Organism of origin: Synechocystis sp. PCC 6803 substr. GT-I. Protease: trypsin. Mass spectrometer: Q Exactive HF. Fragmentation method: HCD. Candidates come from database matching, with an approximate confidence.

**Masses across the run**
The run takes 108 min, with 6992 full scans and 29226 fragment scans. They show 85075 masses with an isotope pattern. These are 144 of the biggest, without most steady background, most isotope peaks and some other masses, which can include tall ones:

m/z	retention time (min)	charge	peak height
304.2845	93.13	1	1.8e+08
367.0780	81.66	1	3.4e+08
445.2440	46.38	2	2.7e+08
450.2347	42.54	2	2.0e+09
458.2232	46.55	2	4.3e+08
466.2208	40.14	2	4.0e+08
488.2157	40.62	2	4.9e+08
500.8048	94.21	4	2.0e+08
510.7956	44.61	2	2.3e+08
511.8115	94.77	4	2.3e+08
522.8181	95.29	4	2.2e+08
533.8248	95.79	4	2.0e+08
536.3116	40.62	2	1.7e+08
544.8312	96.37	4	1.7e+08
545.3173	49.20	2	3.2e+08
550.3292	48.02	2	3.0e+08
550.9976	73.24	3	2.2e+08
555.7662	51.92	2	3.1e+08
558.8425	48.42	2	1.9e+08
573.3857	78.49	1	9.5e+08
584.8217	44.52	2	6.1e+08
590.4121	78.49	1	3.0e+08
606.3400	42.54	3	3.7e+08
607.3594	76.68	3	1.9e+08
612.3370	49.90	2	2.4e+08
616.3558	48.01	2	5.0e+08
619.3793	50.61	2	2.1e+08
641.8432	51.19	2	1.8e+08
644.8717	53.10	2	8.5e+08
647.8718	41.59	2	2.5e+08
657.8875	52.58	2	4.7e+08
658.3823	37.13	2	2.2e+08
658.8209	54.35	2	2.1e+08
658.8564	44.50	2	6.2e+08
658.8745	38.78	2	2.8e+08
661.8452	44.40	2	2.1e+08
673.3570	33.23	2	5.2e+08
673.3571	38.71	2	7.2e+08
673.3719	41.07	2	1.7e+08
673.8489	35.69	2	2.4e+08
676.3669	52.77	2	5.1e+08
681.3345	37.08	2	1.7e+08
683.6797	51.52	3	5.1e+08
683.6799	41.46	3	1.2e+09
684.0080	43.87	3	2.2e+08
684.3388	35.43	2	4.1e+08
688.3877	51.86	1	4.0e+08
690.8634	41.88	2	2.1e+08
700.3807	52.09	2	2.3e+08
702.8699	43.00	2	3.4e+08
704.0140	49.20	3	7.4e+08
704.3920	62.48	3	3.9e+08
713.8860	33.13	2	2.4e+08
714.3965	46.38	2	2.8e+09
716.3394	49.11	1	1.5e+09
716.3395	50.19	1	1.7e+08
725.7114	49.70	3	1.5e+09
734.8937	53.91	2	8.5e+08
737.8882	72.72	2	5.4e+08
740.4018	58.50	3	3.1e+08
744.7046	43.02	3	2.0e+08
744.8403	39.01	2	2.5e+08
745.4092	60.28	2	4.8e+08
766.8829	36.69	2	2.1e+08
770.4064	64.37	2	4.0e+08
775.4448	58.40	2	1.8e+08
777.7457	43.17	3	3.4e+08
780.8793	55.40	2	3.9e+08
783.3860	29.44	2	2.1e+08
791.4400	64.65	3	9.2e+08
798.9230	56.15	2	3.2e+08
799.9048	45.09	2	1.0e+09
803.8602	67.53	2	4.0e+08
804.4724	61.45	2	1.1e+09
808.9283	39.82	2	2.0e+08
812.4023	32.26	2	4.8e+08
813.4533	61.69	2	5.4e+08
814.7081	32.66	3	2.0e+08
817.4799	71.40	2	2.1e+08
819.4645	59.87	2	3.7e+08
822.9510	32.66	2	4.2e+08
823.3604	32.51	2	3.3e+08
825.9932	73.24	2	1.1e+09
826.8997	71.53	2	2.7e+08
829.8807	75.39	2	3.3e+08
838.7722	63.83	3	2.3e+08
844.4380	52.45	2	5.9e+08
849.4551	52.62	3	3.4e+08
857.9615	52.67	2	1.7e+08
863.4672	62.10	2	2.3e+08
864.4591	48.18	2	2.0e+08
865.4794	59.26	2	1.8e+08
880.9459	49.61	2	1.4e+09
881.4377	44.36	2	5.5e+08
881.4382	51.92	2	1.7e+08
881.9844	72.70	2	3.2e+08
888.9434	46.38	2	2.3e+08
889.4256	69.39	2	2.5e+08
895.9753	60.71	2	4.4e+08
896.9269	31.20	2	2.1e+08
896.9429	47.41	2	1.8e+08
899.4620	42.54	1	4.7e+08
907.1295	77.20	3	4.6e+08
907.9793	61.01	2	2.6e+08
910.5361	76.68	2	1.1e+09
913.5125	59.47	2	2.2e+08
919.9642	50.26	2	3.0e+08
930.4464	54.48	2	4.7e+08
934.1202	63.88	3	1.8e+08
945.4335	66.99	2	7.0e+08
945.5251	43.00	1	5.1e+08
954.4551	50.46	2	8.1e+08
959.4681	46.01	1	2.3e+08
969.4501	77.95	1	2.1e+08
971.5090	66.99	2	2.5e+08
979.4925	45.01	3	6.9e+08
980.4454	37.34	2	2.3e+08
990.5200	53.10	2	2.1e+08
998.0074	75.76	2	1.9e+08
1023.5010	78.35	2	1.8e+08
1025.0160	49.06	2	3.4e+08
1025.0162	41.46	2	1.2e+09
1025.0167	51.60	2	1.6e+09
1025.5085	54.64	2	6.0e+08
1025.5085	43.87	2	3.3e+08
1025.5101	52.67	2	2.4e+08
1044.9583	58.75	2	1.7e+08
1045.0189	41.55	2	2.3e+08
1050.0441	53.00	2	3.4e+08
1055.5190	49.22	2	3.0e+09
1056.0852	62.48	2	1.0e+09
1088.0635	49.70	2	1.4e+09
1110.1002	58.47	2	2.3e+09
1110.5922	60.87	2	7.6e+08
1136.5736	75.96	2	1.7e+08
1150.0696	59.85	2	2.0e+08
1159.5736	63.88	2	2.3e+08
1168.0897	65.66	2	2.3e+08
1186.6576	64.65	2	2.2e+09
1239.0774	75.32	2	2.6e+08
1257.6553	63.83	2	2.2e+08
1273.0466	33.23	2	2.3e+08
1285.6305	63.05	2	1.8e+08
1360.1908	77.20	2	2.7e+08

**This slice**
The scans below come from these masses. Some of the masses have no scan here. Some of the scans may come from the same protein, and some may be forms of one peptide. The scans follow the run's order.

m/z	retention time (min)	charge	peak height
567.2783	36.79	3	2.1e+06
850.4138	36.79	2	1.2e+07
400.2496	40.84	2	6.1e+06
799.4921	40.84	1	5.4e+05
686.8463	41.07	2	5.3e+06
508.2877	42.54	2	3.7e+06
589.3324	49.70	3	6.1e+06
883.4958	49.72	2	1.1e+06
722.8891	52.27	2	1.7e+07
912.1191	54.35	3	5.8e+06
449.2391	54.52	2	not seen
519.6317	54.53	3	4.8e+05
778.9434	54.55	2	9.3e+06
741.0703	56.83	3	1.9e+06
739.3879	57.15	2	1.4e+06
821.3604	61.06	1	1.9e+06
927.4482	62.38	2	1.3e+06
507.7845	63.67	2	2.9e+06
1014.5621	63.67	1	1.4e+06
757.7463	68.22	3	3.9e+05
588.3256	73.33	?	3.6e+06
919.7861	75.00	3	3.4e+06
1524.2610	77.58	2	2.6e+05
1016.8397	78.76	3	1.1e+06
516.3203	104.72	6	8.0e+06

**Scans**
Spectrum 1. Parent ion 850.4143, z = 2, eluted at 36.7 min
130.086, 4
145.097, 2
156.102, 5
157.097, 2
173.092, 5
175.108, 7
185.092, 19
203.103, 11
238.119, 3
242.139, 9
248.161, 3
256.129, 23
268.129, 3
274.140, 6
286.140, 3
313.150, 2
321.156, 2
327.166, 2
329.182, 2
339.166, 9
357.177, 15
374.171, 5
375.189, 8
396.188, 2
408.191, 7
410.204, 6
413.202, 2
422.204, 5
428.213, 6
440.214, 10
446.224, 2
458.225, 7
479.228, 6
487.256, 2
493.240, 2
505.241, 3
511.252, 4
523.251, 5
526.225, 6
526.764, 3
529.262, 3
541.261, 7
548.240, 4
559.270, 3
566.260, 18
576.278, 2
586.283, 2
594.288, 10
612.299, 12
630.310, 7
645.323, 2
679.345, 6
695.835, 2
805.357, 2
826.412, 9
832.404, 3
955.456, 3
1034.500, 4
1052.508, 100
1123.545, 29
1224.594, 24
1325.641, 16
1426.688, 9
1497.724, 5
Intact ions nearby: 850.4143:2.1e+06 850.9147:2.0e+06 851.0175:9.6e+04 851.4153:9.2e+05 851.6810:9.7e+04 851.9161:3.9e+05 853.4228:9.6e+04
Possible sequences: {"TTATTTAPEFISAC[+57.0215]TK": "99%"}
Source protein: Threonine synthase (thrC, P73711)
Annotation: y9+ at 1052.508, y10+ at 1123.545, y11+ at 1224.594, b3-H2O+ at 256.129, b2-H2O+ at 185.092, y5+ at 566.260, y12+ at 1325.641, b4-H2O+ at 357.177, b2+ at 203.103, y13+ at 1426.688, y7+ at 826.412, b4+ at 375.189, y3+ at 408.191, b5-H2O+ at 458.225, b7-H2O+ at 630.310, a2+ at 175.108, b3+ at 274.140, y6+ at 679.345, y4+ at 479.228, y14+ at 1497.724, internal-TA at 173.092, internal-PEF at 374.171, y1-NH3+ at 130.086, y9-H2O+ at 1034.500, b6-H2O+ at 559.270, y8+ at 955.456, y2+ at 248.161, internal-PEFISA at 645.323, internal-PEFI at 487.256, internal-TA-CO at 145.097

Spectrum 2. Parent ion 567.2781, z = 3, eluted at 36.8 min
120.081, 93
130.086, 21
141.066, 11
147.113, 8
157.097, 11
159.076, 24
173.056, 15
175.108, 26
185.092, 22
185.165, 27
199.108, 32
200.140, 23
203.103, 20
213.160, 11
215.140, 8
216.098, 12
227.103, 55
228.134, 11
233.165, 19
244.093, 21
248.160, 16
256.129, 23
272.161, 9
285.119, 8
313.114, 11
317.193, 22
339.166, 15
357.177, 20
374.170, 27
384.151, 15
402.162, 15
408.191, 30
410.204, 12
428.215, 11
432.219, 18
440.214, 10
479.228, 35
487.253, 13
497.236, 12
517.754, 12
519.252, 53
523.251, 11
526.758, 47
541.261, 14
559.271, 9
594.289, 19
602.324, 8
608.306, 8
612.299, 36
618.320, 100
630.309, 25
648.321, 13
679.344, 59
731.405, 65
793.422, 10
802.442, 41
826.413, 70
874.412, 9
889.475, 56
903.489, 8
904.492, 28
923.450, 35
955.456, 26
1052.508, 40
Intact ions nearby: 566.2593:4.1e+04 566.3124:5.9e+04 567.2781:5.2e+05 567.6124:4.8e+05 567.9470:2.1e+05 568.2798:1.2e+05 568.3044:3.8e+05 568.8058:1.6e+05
Same neutral mass as scan 1, in a different charge state and at about the same time. Shared peaks include scan 1's b2+, y2+, y3+, y4+, y6+, y7+, y8+ and y9+.
Possible sequences: {"TTATTTAPEFISAC[+57.0215]TK": "99%"}
Source protein: Threonine synthase (thrC, P73711)
Annotation: imm(F) at 120.081, y7+ at 826.413, y6+ at 679.344, y9++ at 526.758, y9+ at 1052.508, y4+ at 479.228, y3+ at 408.191, internal-PEF at 374.170, a2+ at 175.108, y8+ at 955.456, b7-H2O+ at 630.309, b3-H2O+ at 256.129, b2-H2O+ at 185.092, y1-NH3+ at 130.086, b2+ at 203.103, b4-H2O+ at 357.177, y2+ at 248.160, internal-PEFI at 487.253, b7+ at 648.321, y9-H2O++ at 517.754, internal-ISA at 272.161, b6-H2O+ at 559.271, b9+ at 874.412, y1+ at 147.113

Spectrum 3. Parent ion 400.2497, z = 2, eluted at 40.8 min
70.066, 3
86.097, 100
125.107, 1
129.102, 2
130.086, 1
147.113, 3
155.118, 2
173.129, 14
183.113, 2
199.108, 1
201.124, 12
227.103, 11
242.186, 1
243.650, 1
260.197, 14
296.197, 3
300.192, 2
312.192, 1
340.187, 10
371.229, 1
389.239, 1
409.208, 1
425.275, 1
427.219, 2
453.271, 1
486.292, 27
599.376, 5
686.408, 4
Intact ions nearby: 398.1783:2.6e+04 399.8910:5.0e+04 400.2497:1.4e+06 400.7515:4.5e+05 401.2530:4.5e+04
Possible sequences: {"LSLPEIK": "95%"}
Source protein: Phenylalanine--tRNA ligase beta subunit (pheT, P74296) (or a close relative)
Annotation: imm(L/I) at 86.097, y4+ at 486.292, y2+ at 260.197, a2+ at 173.129, b2+ at 201.124, internal-PE at 227.103, internal-LPE at 340.187, y5+ at 599.376, y6+ at 686.408, y1+ at 147.113, imm(P) at 70.066, b3-H2O+ at 296.197, b2-H2O+ at 183.113, y1-H2O+ at 129.102, internal-SLPE at 427.219, y5++ at 300.192, y3-H2O+ at 371.229, y2-H2O+ at 242.186, y4++ at 243.650, y1-NH3+ at 130.086, y3+ at 389.239, internal-LPEI at 453.271, internal-PE-CO at 199.108

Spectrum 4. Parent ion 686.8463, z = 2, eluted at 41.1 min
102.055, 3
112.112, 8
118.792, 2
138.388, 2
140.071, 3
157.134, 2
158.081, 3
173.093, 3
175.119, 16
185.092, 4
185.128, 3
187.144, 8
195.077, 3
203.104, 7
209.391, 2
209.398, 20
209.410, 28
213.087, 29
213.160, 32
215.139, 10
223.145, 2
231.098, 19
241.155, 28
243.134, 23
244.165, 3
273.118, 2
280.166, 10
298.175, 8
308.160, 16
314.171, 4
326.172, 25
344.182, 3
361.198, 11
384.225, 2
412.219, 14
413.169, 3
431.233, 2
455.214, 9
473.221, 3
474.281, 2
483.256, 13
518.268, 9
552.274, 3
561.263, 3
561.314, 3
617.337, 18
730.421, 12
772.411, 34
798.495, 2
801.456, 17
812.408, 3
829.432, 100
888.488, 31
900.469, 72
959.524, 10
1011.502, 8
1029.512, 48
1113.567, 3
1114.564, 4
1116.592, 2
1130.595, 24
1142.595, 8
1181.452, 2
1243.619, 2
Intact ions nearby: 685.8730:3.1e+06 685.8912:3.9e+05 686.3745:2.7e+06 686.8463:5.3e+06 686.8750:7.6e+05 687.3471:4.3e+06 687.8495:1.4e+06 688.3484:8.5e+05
Possible sequences: {"ETIEAGPNSIWR": "99%"}
Source protein: Threonine synthase (thrC, P73711)
Annotation: y7+ at 829.432, y8+ at 900.469, y9+ at 1029.512, y6+ at 772.411, b2-H2O+ at 213.087, b3-H2O+ at 326.172, internal-IE at 243.134, b2+ at 231.098, y1+ at 175.119, internal-PNSI at 412.219, y2+ at 361.198, internal-TI at 215.139, b4-H2O+ at 455.214, internal-TI-CO at 187.144, y9-H2O+ at 1011.502, y10+ at 1142.595, a2+ at 203.104, internal-IEA at 314.171, b4+ at 473.221, a1+ at 102.055, y4+ at 561.314, y7-NH3+ at 812.408, b3+ at 344.182, y3+ at 474.281

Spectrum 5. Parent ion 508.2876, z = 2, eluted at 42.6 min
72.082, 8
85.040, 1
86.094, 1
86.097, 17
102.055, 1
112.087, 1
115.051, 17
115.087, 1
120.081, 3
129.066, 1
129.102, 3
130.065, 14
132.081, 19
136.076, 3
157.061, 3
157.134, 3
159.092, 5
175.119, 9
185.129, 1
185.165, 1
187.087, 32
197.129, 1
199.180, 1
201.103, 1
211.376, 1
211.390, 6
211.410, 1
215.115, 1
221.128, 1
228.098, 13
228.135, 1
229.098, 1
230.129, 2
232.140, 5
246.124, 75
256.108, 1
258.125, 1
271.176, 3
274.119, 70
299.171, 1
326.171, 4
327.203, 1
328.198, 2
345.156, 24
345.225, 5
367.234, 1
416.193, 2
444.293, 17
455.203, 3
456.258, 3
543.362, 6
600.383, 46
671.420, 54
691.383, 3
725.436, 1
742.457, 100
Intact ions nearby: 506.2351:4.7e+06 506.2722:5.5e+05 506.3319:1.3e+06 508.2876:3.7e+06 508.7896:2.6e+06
Possible sequences: {"SWAAGVVLGR": "99%"}
Source protein: Phenylalanine--tRNA ligase beta subunit (pheT, P74296)
Annotation: y8+ at 742.457, a2+ at 246.124, b2+ at 274.119, y7+ at 671.420, y6+ at 600.383, b3+ at 345.156, imm(L/I) at 86.097, y4+ at 444.293, y1+ at 175.119, imm(V) at 72.082, y5+ at 543.362, y2+ at 232.140, imm(W) at 159.092, y3+ at 345.225, b5-H2O+ at 455.203, y9-NH3++ at 456.258, y3-NH3+ at 328.198, internal-WA-CO at 230.129, b4+ at 416.193, b2-H2O+ at 256.108, internal-AGV at 228.135, internal-AGVV at 327.203, y2-NH3+ at 215.115, internal-AAGV at 299.171, internal-AG at 129.066, internal-WA at 258.125, y8-NH3+ at 725.436, imm(R-NH3) at 112.087

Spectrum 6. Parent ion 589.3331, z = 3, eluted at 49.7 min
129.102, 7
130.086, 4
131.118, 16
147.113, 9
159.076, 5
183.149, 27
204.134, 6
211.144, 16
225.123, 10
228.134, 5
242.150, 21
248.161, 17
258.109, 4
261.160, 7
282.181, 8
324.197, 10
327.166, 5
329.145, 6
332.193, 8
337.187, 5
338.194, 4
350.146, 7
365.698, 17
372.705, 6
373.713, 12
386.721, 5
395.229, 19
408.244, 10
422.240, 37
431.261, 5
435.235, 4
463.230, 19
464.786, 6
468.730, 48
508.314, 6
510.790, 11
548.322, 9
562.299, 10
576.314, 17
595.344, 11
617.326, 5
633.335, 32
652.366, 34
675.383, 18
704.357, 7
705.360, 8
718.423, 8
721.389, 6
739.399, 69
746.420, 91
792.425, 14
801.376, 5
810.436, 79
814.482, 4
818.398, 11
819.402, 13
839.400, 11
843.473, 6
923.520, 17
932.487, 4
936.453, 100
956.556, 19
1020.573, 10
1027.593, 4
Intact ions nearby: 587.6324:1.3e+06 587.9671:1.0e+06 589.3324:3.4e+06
Possible sequences: {"LPDHIVAPLASGSLFTK": "99%"}
Source protein: Threonine synthase (thrC, P73711)
Annotation: b7+ at 746.420, y8+ at 810.436, y7+ at 739.399, b8++ at 422.240, y6+ at 652.366, internal-PDHIVA at 633.335, a2+ at 183.149, y3+ at 395.229, b4+ at 463.230, b9+ at 956.556, b6+ at 675.383, y9+ at 923.520, b5+ at 576.314, y2+ at 248.161, b2+ at 211.144, y8-H2O+ at 792.425, b7++ at 373.713, y10++ at 510.790, y5+ at 595.344, internal-PDHIV at 562.299, y10+ at 1020.573, a5+ at 548.322, y1+ at 147.113, a7+ at 718.423, internal-APL at 282.181, internal-PDH at 350.146, internal-LF at 261.160, y1-H2O+ at 129.102, b8+ at 843.473, y4+ at 508.314, y7-H2O+ at 721.389, internal-AS at 159.076, b6++ at 338.194, a4+ at 435.235, b10+ at 1027.593, y1-NH3+ at 130.086

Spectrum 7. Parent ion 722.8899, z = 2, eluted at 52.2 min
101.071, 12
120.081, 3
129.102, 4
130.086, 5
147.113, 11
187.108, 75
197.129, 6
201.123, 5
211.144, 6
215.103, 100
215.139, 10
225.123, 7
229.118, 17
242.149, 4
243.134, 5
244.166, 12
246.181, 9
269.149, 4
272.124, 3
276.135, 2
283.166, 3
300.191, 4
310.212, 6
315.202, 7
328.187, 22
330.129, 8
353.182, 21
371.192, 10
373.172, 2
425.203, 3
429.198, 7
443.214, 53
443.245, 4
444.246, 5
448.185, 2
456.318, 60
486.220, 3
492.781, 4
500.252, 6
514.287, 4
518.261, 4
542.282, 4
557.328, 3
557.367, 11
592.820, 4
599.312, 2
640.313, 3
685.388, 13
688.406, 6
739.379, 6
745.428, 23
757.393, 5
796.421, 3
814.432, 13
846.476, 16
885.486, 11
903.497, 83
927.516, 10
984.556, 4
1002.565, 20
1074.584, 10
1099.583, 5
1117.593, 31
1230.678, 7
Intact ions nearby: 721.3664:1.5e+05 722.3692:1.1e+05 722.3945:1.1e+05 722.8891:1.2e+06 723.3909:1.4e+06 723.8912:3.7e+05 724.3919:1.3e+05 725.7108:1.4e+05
Possible sequences: {"DVIDVGTGMTPLVK": "99%"}
Source protein: Threonine synthase (thrC, P73711)
Annotation: b2+ at 215.103, y9+ at 903.497, a2+ at 187.108, y4+ at 456.318, b4+ at 443.214, y11+ at 1117.593, y7+ at 745.428, b3+ at 328.187, y10+ at 1002.565, internal-ID at 229.118, y8+ at 846.476, y9-H2O+ at 885.486, y5+ at 557.367, y1+ at 147.113, y2+ at 246.181, y12+ at 1230.678, internal-PLV at 310.212, internal-PL at 211.144, y6+ at 688.406, y1-NH3+ at 130.086, y11-H2O+ at 1099.583, internal-ID-CO at 201.123, b5+ at 542.282, y10-H2O++ at 492.781, a5+ at 514.287, a3+ at 300.191, y1-H2O+ at 129.102, y9-H2O++ at 443.245, y10-H2O+ at 984.556, b4-H2O+ at 425.203, internal-DVG at 272.124, internal-DVGT at 373.172

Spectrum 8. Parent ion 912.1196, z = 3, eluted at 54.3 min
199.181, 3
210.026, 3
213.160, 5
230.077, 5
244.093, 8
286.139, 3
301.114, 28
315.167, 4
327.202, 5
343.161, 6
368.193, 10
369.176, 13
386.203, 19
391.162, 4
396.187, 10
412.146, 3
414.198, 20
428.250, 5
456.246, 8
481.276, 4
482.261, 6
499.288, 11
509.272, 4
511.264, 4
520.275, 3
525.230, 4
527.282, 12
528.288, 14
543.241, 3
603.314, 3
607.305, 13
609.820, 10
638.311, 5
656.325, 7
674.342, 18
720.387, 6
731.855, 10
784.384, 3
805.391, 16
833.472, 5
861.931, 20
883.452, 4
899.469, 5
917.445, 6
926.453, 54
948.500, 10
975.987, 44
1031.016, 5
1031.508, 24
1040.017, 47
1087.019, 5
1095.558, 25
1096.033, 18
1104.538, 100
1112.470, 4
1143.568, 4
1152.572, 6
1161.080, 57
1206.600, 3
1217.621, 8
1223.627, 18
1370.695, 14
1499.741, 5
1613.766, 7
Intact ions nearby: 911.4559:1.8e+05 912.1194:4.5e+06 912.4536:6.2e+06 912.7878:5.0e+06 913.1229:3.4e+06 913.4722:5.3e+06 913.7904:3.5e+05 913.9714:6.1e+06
Possible sequences: {"AGGDLLEQVELFDEYRGQSVPAGQR": "99%"}
Source protein: Phenylalanine--tRNA ligase beta subunit (pheT, P74296)
Annotation: y19++ at 1104.538, y20++ at 1161.080, y16++ at 926.453, y18++ at 1040.017, y17++ at 975.987, b4+ at 301.114, y18-NH3++ at 1031.508, y15++ at 861.931, b5+ at 414.198, a5+ at 386.203, y12++ at 674.342, y19-NH3++ at 1096.033, y14++ at 805.391, y5+ at 528.288, b6+ at 527.282, a6+ at 499.288, b5-H2O+ at 396.187, y11++ at 609.820, y13++ at 731.855, y21++ at 1217.621, b7+ at 656.325, internal-GGDL at 343.161, y16-H2O++ at 917.445, b7-H2O+ at 638.311, y18-H2O++ at 1031.016, internal-GGD at 230.077, y9+ at 899.469, internal-QSV at 315.167, b6-H2O+ at 509.272, b9+ at 883.452, y5-NH3+ at 511.264, b8+ at 784.384, internal-GDL at 286.139

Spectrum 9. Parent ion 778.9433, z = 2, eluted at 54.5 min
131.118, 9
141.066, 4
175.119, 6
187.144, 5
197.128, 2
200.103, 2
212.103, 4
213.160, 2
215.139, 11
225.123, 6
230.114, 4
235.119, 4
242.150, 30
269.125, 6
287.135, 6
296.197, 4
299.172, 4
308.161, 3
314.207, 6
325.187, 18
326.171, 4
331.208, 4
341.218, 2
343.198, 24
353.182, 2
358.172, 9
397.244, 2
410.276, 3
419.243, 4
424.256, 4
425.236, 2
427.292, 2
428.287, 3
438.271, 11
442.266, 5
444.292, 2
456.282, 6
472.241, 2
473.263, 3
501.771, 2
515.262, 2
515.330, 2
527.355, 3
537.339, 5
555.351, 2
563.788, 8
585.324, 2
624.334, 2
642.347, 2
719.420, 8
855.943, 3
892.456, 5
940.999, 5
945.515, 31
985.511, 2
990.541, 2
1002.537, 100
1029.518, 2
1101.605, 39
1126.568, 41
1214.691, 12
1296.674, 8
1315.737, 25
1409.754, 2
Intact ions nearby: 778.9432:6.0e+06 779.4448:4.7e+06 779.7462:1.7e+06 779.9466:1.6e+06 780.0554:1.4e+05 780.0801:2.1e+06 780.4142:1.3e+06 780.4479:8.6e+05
Possible sequences: {"LQTLVGPEGFALGVR": "99%"}
Source protein: Phenylalanine--tRNA ligase beta subunit (pheT, P74296)
Annotation: y10+ at 1002.537, y11+ at 1101.605, y9+ at 945.515, b2+ at 242.150, y13+ at 1315.737, b3+ at 343.198, b3-H2O+ at 325.187, y12+ at 1214.691, b4-H2O+ at 438.271, internal-TL at 215.139, y7+ at 719.420, b2-NH3+ at 225.123, b4+ at 456.282, internal-TLV at 314.207, y1+ at 175.119, internal-QTLV at 442.266, internal-TL-CO at 187.144, b5-H2O+ at 537.339, y3+ at 331.208, internal-TLV-H2O at 296.197, internal-QT at 230.114, internal-QT-H2O at 212.103, b3-NH3+ at 326.171, a4+ at 428.287, a5+ at 527.355, y9++ at 473.263, y10-NH3+ at 985.511, y10++ at 501.771, y5+ at 515.330, b5+ at 555.351, y4+ at 444.292, internal-LV at 213.160, internal-TL-H2O at 197.128, internal-ALGV at 341.218
Further peaks fit a co-eluting peptide: GTQAVGLAETLGIPHISTGDMLR (3+, m/z 779.75): b3+ at 287.135, b4+ at 358.172, y3+ at 419.243, y8+ at 892.456, y9+ at 1029.518, y10+ at 1126.568, y12+ at 1296.674, y13+ at 1409.754

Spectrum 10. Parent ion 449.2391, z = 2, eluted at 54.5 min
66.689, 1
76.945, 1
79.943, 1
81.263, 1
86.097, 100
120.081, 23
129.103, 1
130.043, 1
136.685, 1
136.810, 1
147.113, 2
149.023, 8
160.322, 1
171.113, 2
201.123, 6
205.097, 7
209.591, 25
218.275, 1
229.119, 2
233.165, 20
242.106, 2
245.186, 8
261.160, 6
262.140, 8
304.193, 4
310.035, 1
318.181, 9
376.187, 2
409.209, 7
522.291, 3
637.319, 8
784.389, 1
Possible sequences: {"LFDLFDK": "99%"}
Source protein: Sll0216 protein (sll0216, P72724)
Annotation: imm(L/I) at 86.097, imm(F) at 120.081, a2+ at 233.165, y5+ at 637.319, y2+ at 262.140, y3+ at 409.209, internal-DL-CO at 201.123, b2+ at 261.160, y4+ at 522.291, internal-DL at 229.119, b3+ at 376.187, y1+ at 147.113, y6+ at 784.389, y1-H2O+ at 129.103

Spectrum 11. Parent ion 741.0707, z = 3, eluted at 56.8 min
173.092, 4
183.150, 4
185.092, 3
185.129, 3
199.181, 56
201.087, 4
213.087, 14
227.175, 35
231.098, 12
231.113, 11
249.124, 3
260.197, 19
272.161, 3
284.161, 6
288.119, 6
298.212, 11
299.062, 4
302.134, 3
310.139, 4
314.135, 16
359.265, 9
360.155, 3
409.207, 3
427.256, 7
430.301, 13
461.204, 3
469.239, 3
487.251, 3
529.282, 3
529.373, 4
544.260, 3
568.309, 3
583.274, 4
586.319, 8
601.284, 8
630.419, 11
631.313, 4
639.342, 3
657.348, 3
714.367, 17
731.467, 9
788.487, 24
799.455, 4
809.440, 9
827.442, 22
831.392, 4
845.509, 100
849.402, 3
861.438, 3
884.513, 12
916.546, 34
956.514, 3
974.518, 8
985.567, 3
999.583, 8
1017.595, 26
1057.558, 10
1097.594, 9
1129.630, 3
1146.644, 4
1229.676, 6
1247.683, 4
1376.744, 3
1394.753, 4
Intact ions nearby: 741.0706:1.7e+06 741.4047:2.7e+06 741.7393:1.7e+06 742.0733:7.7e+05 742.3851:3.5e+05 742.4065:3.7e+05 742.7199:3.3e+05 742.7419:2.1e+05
Possible sequences: {"LLAETEGIFTETAGGTTVAVLK": "99%"}
Source protein: Threonine synthase (thrC, P73711)
Annotation: y9+ at 845.509, a2+ at 199.181, b2+ at 227.175, y10+ at 916.546, y11+ at 1017.595, y8+ at 788.487, y2+ at 260.197, b7+ at 714.367, internal-ET-H2O at 213.087, y4+ at 430.301, internal-ET at 231.098, b3+ at 298.212, y6+ at 630.419, internal-FT-H2O at 231.113, b10-H2O+ at 1057.558, b8-H2O+ at 809.440, y3+ at 359.265, y7+ at 731.467, y11-H2O+ at 999.583, b9+ at 974.518, b4+ at 427.256, internal-TEG at 288.119, y13-H2O+ at 1229.676, internal-AE at 201.087, internal-TA at 173.092, y14+ at 1394.753, y12+ at 1146.644, y5+ at 529.373, y13+ at 1247.683, y14-H2O+ at 1376.744, internal-LA at 185.129, b6+ at 657.348, b9-H2O+ at 956.514, internal-FT at 249.124, internal-AET at 302.134, internal-TVA at 272.161

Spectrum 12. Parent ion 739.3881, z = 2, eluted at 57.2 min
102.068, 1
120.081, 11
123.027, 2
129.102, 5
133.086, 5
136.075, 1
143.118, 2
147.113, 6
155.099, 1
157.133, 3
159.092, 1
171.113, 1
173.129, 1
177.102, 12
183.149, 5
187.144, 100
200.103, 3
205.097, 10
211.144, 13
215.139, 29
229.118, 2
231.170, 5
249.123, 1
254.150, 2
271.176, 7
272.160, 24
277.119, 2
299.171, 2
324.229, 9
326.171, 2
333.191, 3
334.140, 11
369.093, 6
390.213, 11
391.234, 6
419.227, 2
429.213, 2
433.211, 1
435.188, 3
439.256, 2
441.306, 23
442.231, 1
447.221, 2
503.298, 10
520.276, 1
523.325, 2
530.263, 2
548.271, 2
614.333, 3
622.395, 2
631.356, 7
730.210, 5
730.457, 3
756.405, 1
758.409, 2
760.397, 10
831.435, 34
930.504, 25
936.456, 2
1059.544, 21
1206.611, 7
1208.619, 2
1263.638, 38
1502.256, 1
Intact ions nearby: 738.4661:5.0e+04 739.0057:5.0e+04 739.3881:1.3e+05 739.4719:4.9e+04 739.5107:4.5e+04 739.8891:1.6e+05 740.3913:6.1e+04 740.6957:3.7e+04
Possible sequences: {"TLGFEVAEQLGWK": "99%"}
Source protein: Threonine synthase (thrC, P73711)
Annotation: a2+ at 187.144, y11+ at 1263.638, y7+ at 831.435, b2+ at 215.139, y8+ at 930.504, b3+ at 272.160, y9+ at 1059.544, internal-GF-CO at 177.102, imm(F) at 120.081, internal-GFE at 334.140, y3+ at 390.213, y4+ at 503.298, internal-GF at 205.097, y6+ at 760.397, y5+ at 631.356, y10+ at 1206.611, a4+ at 391.234, y1+ at 147.113, y1-H2O+ at 129.102, y2+ at 333.191, y5-NH3+ at 614.333, internal-QLG at 299.171, b5-H2O+ at 530.263, internal-EV at 229.118, internal-FE at 277.119, internal-LGFE at 447.221, internal-LG-CO at 143.118, b5+ at 548.271, b3-H2O+ at 254.150, b4+ at 419.227, internal-LG at 171.113, imm(W) at 159.092, a5+ at 520.276, internal-AEQL at 442.231, internal-FE-CO at 249.123, internal-GFEV at 433.211

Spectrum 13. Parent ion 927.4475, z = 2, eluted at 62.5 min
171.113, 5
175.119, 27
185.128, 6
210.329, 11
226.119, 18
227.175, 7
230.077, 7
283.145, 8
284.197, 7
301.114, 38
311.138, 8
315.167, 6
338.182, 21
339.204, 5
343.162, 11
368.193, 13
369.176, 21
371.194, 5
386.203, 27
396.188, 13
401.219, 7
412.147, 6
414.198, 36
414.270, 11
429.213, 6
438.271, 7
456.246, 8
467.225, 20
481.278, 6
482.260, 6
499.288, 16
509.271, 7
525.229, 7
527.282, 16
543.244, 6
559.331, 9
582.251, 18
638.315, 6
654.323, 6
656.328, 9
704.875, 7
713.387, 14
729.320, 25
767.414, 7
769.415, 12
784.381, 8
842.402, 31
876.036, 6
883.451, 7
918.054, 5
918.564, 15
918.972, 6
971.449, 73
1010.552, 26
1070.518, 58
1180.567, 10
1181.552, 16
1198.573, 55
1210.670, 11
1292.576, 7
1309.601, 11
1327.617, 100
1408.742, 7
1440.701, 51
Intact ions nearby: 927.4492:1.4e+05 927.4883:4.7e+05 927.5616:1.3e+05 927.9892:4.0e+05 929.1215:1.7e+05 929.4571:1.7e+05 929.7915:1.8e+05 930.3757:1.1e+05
Compared with scan 8, the neutral mass is about 880.46 Da lighter. The peaks in common include scan 8's b4+, b5+, b6+, b7+, b8+ and b9+.
Possible sequences: {"AGGDLLEQVELFDEYR": "99%"}
Source protein: Phenylalanine--tRNA ligase beta subunit (pheT, P74296)
Annotation: y10+ at 1327.617, y7+ at 971.449, y8+ at 1070.518, y9+ at 1198.573, y11+ at 1440.701, b4+ at 301.114, b5+ at 414.198, y6+ at 842.402, y1+ at 175.119, a5+ at 386.203, y5+ at 729.320, y2+ at 338.182, y3+ at 467.225, y4+ at 582.251, a6+ at 499.288, y9-NH3+ at 1181.552, b6+ at 527.282, b5-H2O+ at 396.188, y10-H2O+ at 1309.601, internal-GGDL at 343.162, y9-H2O+ at 1180.567, b7+ at 656.328, b8+ at 784.381, b9+ at 883.451, internal-LL at 227.175, internal-GGD at 230.077, b6-H2O+ at 509.271, b7-H2O+ at 638.315, internal-LEQ at 371.194

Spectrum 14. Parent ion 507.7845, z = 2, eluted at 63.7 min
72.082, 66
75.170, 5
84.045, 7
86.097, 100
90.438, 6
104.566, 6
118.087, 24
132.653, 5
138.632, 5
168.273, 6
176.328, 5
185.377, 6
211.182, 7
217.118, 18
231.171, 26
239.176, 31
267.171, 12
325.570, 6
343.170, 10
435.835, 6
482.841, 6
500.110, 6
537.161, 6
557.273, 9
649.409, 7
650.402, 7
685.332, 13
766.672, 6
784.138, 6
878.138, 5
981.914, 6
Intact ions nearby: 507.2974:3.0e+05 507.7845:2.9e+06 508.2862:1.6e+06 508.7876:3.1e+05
Possible sequences: {"LEWQQVLV": "99%"}
Source protein: Threonine synthase (thrC, P73711)
Annotation: imm(L/I) at 86.097, imm(V) at 72.082, y2+ at 231.171, y1+ at 118.087, b5+ at 685.332, b4+ at 557.273, imm(E-H2O) at 84.045

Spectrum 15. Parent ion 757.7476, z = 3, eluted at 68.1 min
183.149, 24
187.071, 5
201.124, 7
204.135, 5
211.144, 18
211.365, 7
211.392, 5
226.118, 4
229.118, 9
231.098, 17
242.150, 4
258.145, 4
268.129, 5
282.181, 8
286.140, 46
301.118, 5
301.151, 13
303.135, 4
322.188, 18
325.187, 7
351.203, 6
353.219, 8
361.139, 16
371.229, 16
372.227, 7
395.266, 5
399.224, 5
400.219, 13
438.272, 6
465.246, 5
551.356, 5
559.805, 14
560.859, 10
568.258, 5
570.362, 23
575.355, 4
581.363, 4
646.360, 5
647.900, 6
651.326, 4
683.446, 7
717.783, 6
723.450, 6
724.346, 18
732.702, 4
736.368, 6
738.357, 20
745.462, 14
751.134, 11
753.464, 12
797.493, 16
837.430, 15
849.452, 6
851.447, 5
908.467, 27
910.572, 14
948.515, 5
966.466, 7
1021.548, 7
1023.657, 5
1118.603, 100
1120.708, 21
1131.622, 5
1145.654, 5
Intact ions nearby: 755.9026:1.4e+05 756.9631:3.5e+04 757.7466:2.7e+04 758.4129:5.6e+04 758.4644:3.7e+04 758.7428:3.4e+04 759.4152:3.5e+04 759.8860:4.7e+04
Possible sequences: {"VSNVVFMGMGEPLLNLPQVVK": "90%"}
Source protein: Probable dual-specificity RNA methyltransferase RlmN (rlmN, Q55880)
Annotation: y5+ at 570.362, y10+ at 1120.708, y7+ at 797.493, y8+ at 910.572, b4+ at 400.219, b3+ at 301.151, y10++ at 560.859, y6+ at 683.446, a4+ at 372.227, b6+ at 646.360, y9+ at 1023.657
Further peaks fit a co-eluting peptide: SPLYQFLVGDGEDISWNFGK (3+, m/z 758.04): y2+ at 204.135, y3+ at 351.203, y4+ at 465.246, y5+ at 651.326, b6+ at 736.368, y6+ at 738.357, b7+ at 849.452, y7+ at 851.447, b8+ at 948.515, y8+ at 966.466

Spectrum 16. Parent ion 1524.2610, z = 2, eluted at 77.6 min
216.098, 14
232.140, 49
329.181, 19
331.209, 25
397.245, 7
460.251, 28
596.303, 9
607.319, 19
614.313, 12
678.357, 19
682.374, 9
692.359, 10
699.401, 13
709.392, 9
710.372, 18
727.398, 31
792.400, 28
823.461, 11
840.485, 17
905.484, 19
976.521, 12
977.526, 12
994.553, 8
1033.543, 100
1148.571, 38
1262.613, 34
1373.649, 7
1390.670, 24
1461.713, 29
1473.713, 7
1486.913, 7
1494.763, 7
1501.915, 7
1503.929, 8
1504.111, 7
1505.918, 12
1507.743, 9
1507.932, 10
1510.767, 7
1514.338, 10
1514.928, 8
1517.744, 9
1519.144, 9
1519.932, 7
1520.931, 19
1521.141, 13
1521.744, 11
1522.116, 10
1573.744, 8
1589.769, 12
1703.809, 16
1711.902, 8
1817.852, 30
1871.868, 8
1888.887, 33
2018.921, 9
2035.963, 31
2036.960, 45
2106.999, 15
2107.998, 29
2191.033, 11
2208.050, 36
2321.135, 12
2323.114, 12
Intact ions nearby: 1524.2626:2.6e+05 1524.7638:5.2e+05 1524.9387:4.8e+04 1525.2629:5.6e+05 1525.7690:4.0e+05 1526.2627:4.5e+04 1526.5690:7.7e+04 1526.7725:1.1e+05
Possible sequences: {"TNLLDGLITAFANNQAQNN[+0.9840]GALNAFEVGR": "99%"}
Source protein: Phenylalanine--tRNA ligase beta subunit (pheT, P74296)
Annotation: y10+ at 1033.543, y2+ at 232.140, y19+ M+1 at 2036.960, y11+ at 1148.571, y21+ at 2208.050, y12+ at 1262.613, y18+ at 1888.887, b7+ at 727.398, y19+ at 2035.963, y17+ at 1817.852, y14+ at 1461.713, y20+ M+1 at 2107.998, y7+ at 792.400, y4+ at 460.251, y3+ at 331.209, y13+ at 1390.670, b3+ at 329.181, y6+ at 678.357, y5+ at 607.319, y8+ at 905.484, b7-NH3+ at 710.372, b8+ at 840.485, y16+ at 1703.809, y20+ at 2106.999, b2+ at 216.098, a7+ at 699.401, y9+ M+1 at 977.526, b6+ at 614.313, y9+ at 976.521, y22+ at 2321.135, y15+ at 1589.769, y21-NH3+ at 2191.033, b8-NH3+ at 823.461, b7-H2O+ at 709.392, y19-NH3+ at 2018.921, b6-H2O+ at 596.303, y18-NH3+ at 1871.868, b10-H2O+ at 994.553, y13-NH3+ at 1373.649

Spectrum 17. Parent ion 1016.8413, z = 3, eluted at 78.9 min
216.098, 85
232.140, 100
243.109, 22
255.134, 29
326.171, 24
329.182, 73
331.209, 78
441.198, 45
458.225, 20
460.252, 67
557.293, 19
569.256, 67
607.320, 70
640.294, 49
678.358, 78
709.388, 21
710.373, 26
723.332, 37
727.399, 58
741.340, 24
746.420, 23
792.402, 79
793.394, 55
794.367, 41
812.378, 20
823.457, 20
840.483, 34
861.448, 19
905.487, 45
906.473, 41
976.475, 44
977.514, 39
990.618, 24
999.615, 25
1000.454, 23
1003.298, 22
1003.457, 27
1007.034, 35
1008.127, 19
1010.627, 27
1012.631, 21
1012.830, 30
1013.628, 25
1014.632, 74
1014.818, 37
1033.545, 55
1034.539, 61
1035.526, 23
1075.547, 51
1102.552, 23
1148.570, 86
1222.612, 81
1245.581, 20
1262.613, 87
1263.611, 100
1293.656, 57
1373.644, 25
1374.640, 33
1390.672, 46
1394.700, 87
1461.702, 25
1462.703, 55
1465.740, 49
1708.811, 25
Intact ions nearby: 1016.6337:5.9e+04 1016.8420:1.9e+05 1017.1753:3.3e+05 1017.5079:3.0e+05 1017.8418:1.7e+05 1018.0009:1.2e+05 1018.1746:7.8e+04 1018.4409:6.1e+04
Possible sequences: {"TNLLDGLITAFAN[+0.9840]NQAQNN[+0.9840]GALNAFEVGR": "45%", "TNLLDGLITAFANN[+0.9840]QAQNN[+0.9840]GALNAFEVGR": "40%", "TNLLDGLITAFANNQ[+0.9840]AQNN[+0.9840]GALNAFEVGR": "5%"}
Source protein: Phenylalanine--tRNA ligase beta subunit (pheT, P74296)
Annotation (best match): y2+ at 232.140, y12+ M+1 at 1263.611, y12+ at 1262.613, y11+ at 1148.570, b2+ at 216.098, y7+ at 792.402, y6+ at 678.358, y3+ at 331.209, b3+ at 329.182, y5+ at 607.320, y4+ at 460.252, y10+ M+1 at 1034.539, b7+ at 727.399, y10+ at 1033.545, y13+ at 1390.672, y8+ at 905.487, b8+ at 840.483, y13-NH3+ M+1 at 1374.640, b7-NH3+ at 710.373, y14+ at 1461.702, y13-NH3+ at 1373.644, internal-NQ at 243.109, b7-H2O+ at 709.388, b8-NH3+ at 823.457, y12-NH3+ at 1245.581, b5+ at 557.293

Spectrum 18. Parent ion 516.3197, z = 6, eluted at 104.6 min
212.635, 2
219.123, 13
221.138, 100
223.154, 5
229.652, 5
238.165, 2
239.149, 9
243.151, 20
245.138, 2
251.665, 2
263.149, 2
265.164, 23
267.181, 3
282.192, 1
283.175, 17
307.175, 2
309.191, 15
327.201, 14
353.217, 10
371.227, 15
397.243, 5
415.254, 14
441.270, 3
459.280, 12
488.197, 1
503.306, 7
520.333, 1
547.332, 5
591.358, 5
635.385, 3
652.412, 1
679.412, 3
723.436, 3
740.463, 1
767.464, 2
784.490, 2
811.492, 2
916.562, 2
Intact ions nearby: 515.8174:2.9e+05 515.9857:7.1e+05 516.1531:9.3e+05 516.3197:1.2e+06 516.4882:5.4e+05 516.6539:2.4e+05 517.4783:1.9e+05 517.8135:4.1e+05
Possible sequences: no peptide assigned

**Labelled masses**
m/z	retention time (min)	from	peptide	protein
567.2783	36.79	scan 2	TTATTTAPEFISAC[+57.0215]TK	thrC
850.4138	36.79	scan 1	TTATTTAPEFISAC[+57.0215]TK	thrC
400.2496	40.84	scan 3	LSLPEIK	pheT (or a close relative)
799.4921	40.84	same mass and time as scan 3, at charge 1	LSLPEIK	pheT (or a close relative)
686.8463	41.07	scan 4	ETIEAGPNSIWR	thrC
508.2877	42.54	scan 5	SWAAGVVLGR	pheT
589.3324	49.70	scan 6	LPDHIVAPLASGSLFTK	thrC
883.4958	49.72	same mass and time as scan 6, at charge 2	LPDHIVAPLASGSLFTK	thrC
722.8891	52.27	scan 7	DVIDVGTGMTPLVK	thrC
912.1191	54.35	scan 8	AGGDLLEQVELFDEYRGQSVPAGQR	pheT
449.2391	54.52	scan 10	LFDLFDK	Sll0216 protein (P72724)
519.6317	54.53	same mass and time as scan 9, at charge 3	LQTLVGPEGFALGVR	pheT
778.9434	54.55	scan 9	LQTLVGPEGFALGVR	pheT
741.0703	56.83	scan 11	LLAETEGIFTETAGGTTVAVLK	thrC
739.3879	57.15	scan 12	TLGFEVAEQLGWK	thrC
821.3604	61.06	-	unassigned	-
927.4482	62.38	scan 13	AGGDLLEQVELFDEYR	pheT
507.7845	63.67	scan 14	LEWQQVLV	thrC
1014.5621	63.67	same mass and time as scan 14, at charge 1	LEWQQVLV	thrC
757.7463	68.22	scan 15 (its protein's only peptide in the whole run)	VSNVVFMGMGEPLLNLPQVVK	rlmN (rests on one peptide)
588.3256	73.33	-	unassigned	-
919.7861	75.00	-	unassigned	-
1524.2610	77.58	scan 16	TNLLDGLITAFANNQAQNN[+0.9840]GALNAFEVGR	pheT
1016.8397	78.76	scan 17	TNLLDGLITAFAN[+0.9840]NQAQNN[+0.9840]GALNAFEVGR (site uncertain)	pheT
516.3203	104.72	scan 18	unassigned	-

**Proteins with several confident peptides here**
- Scans 1, 2, 4, 6, 7, 11, 12 and 14: 7 peptides of Threonine synthase (thrC, P73711). These scans cover residues 2-17, 58-69, 80-93, 226-255, 346-367 and 426-433 of its 433 residues.
- Scans 3, 5, 8, 9, 13, 16 and 17: 6 peptides of Phenylalanine--tRNA ligase beta subunit (pheT, P74296). These scans cover residues 40-49, 189-195, 272-286, 556-584 and 745-769 of its 810 residues. 1 of the peptides could also come from a close relative.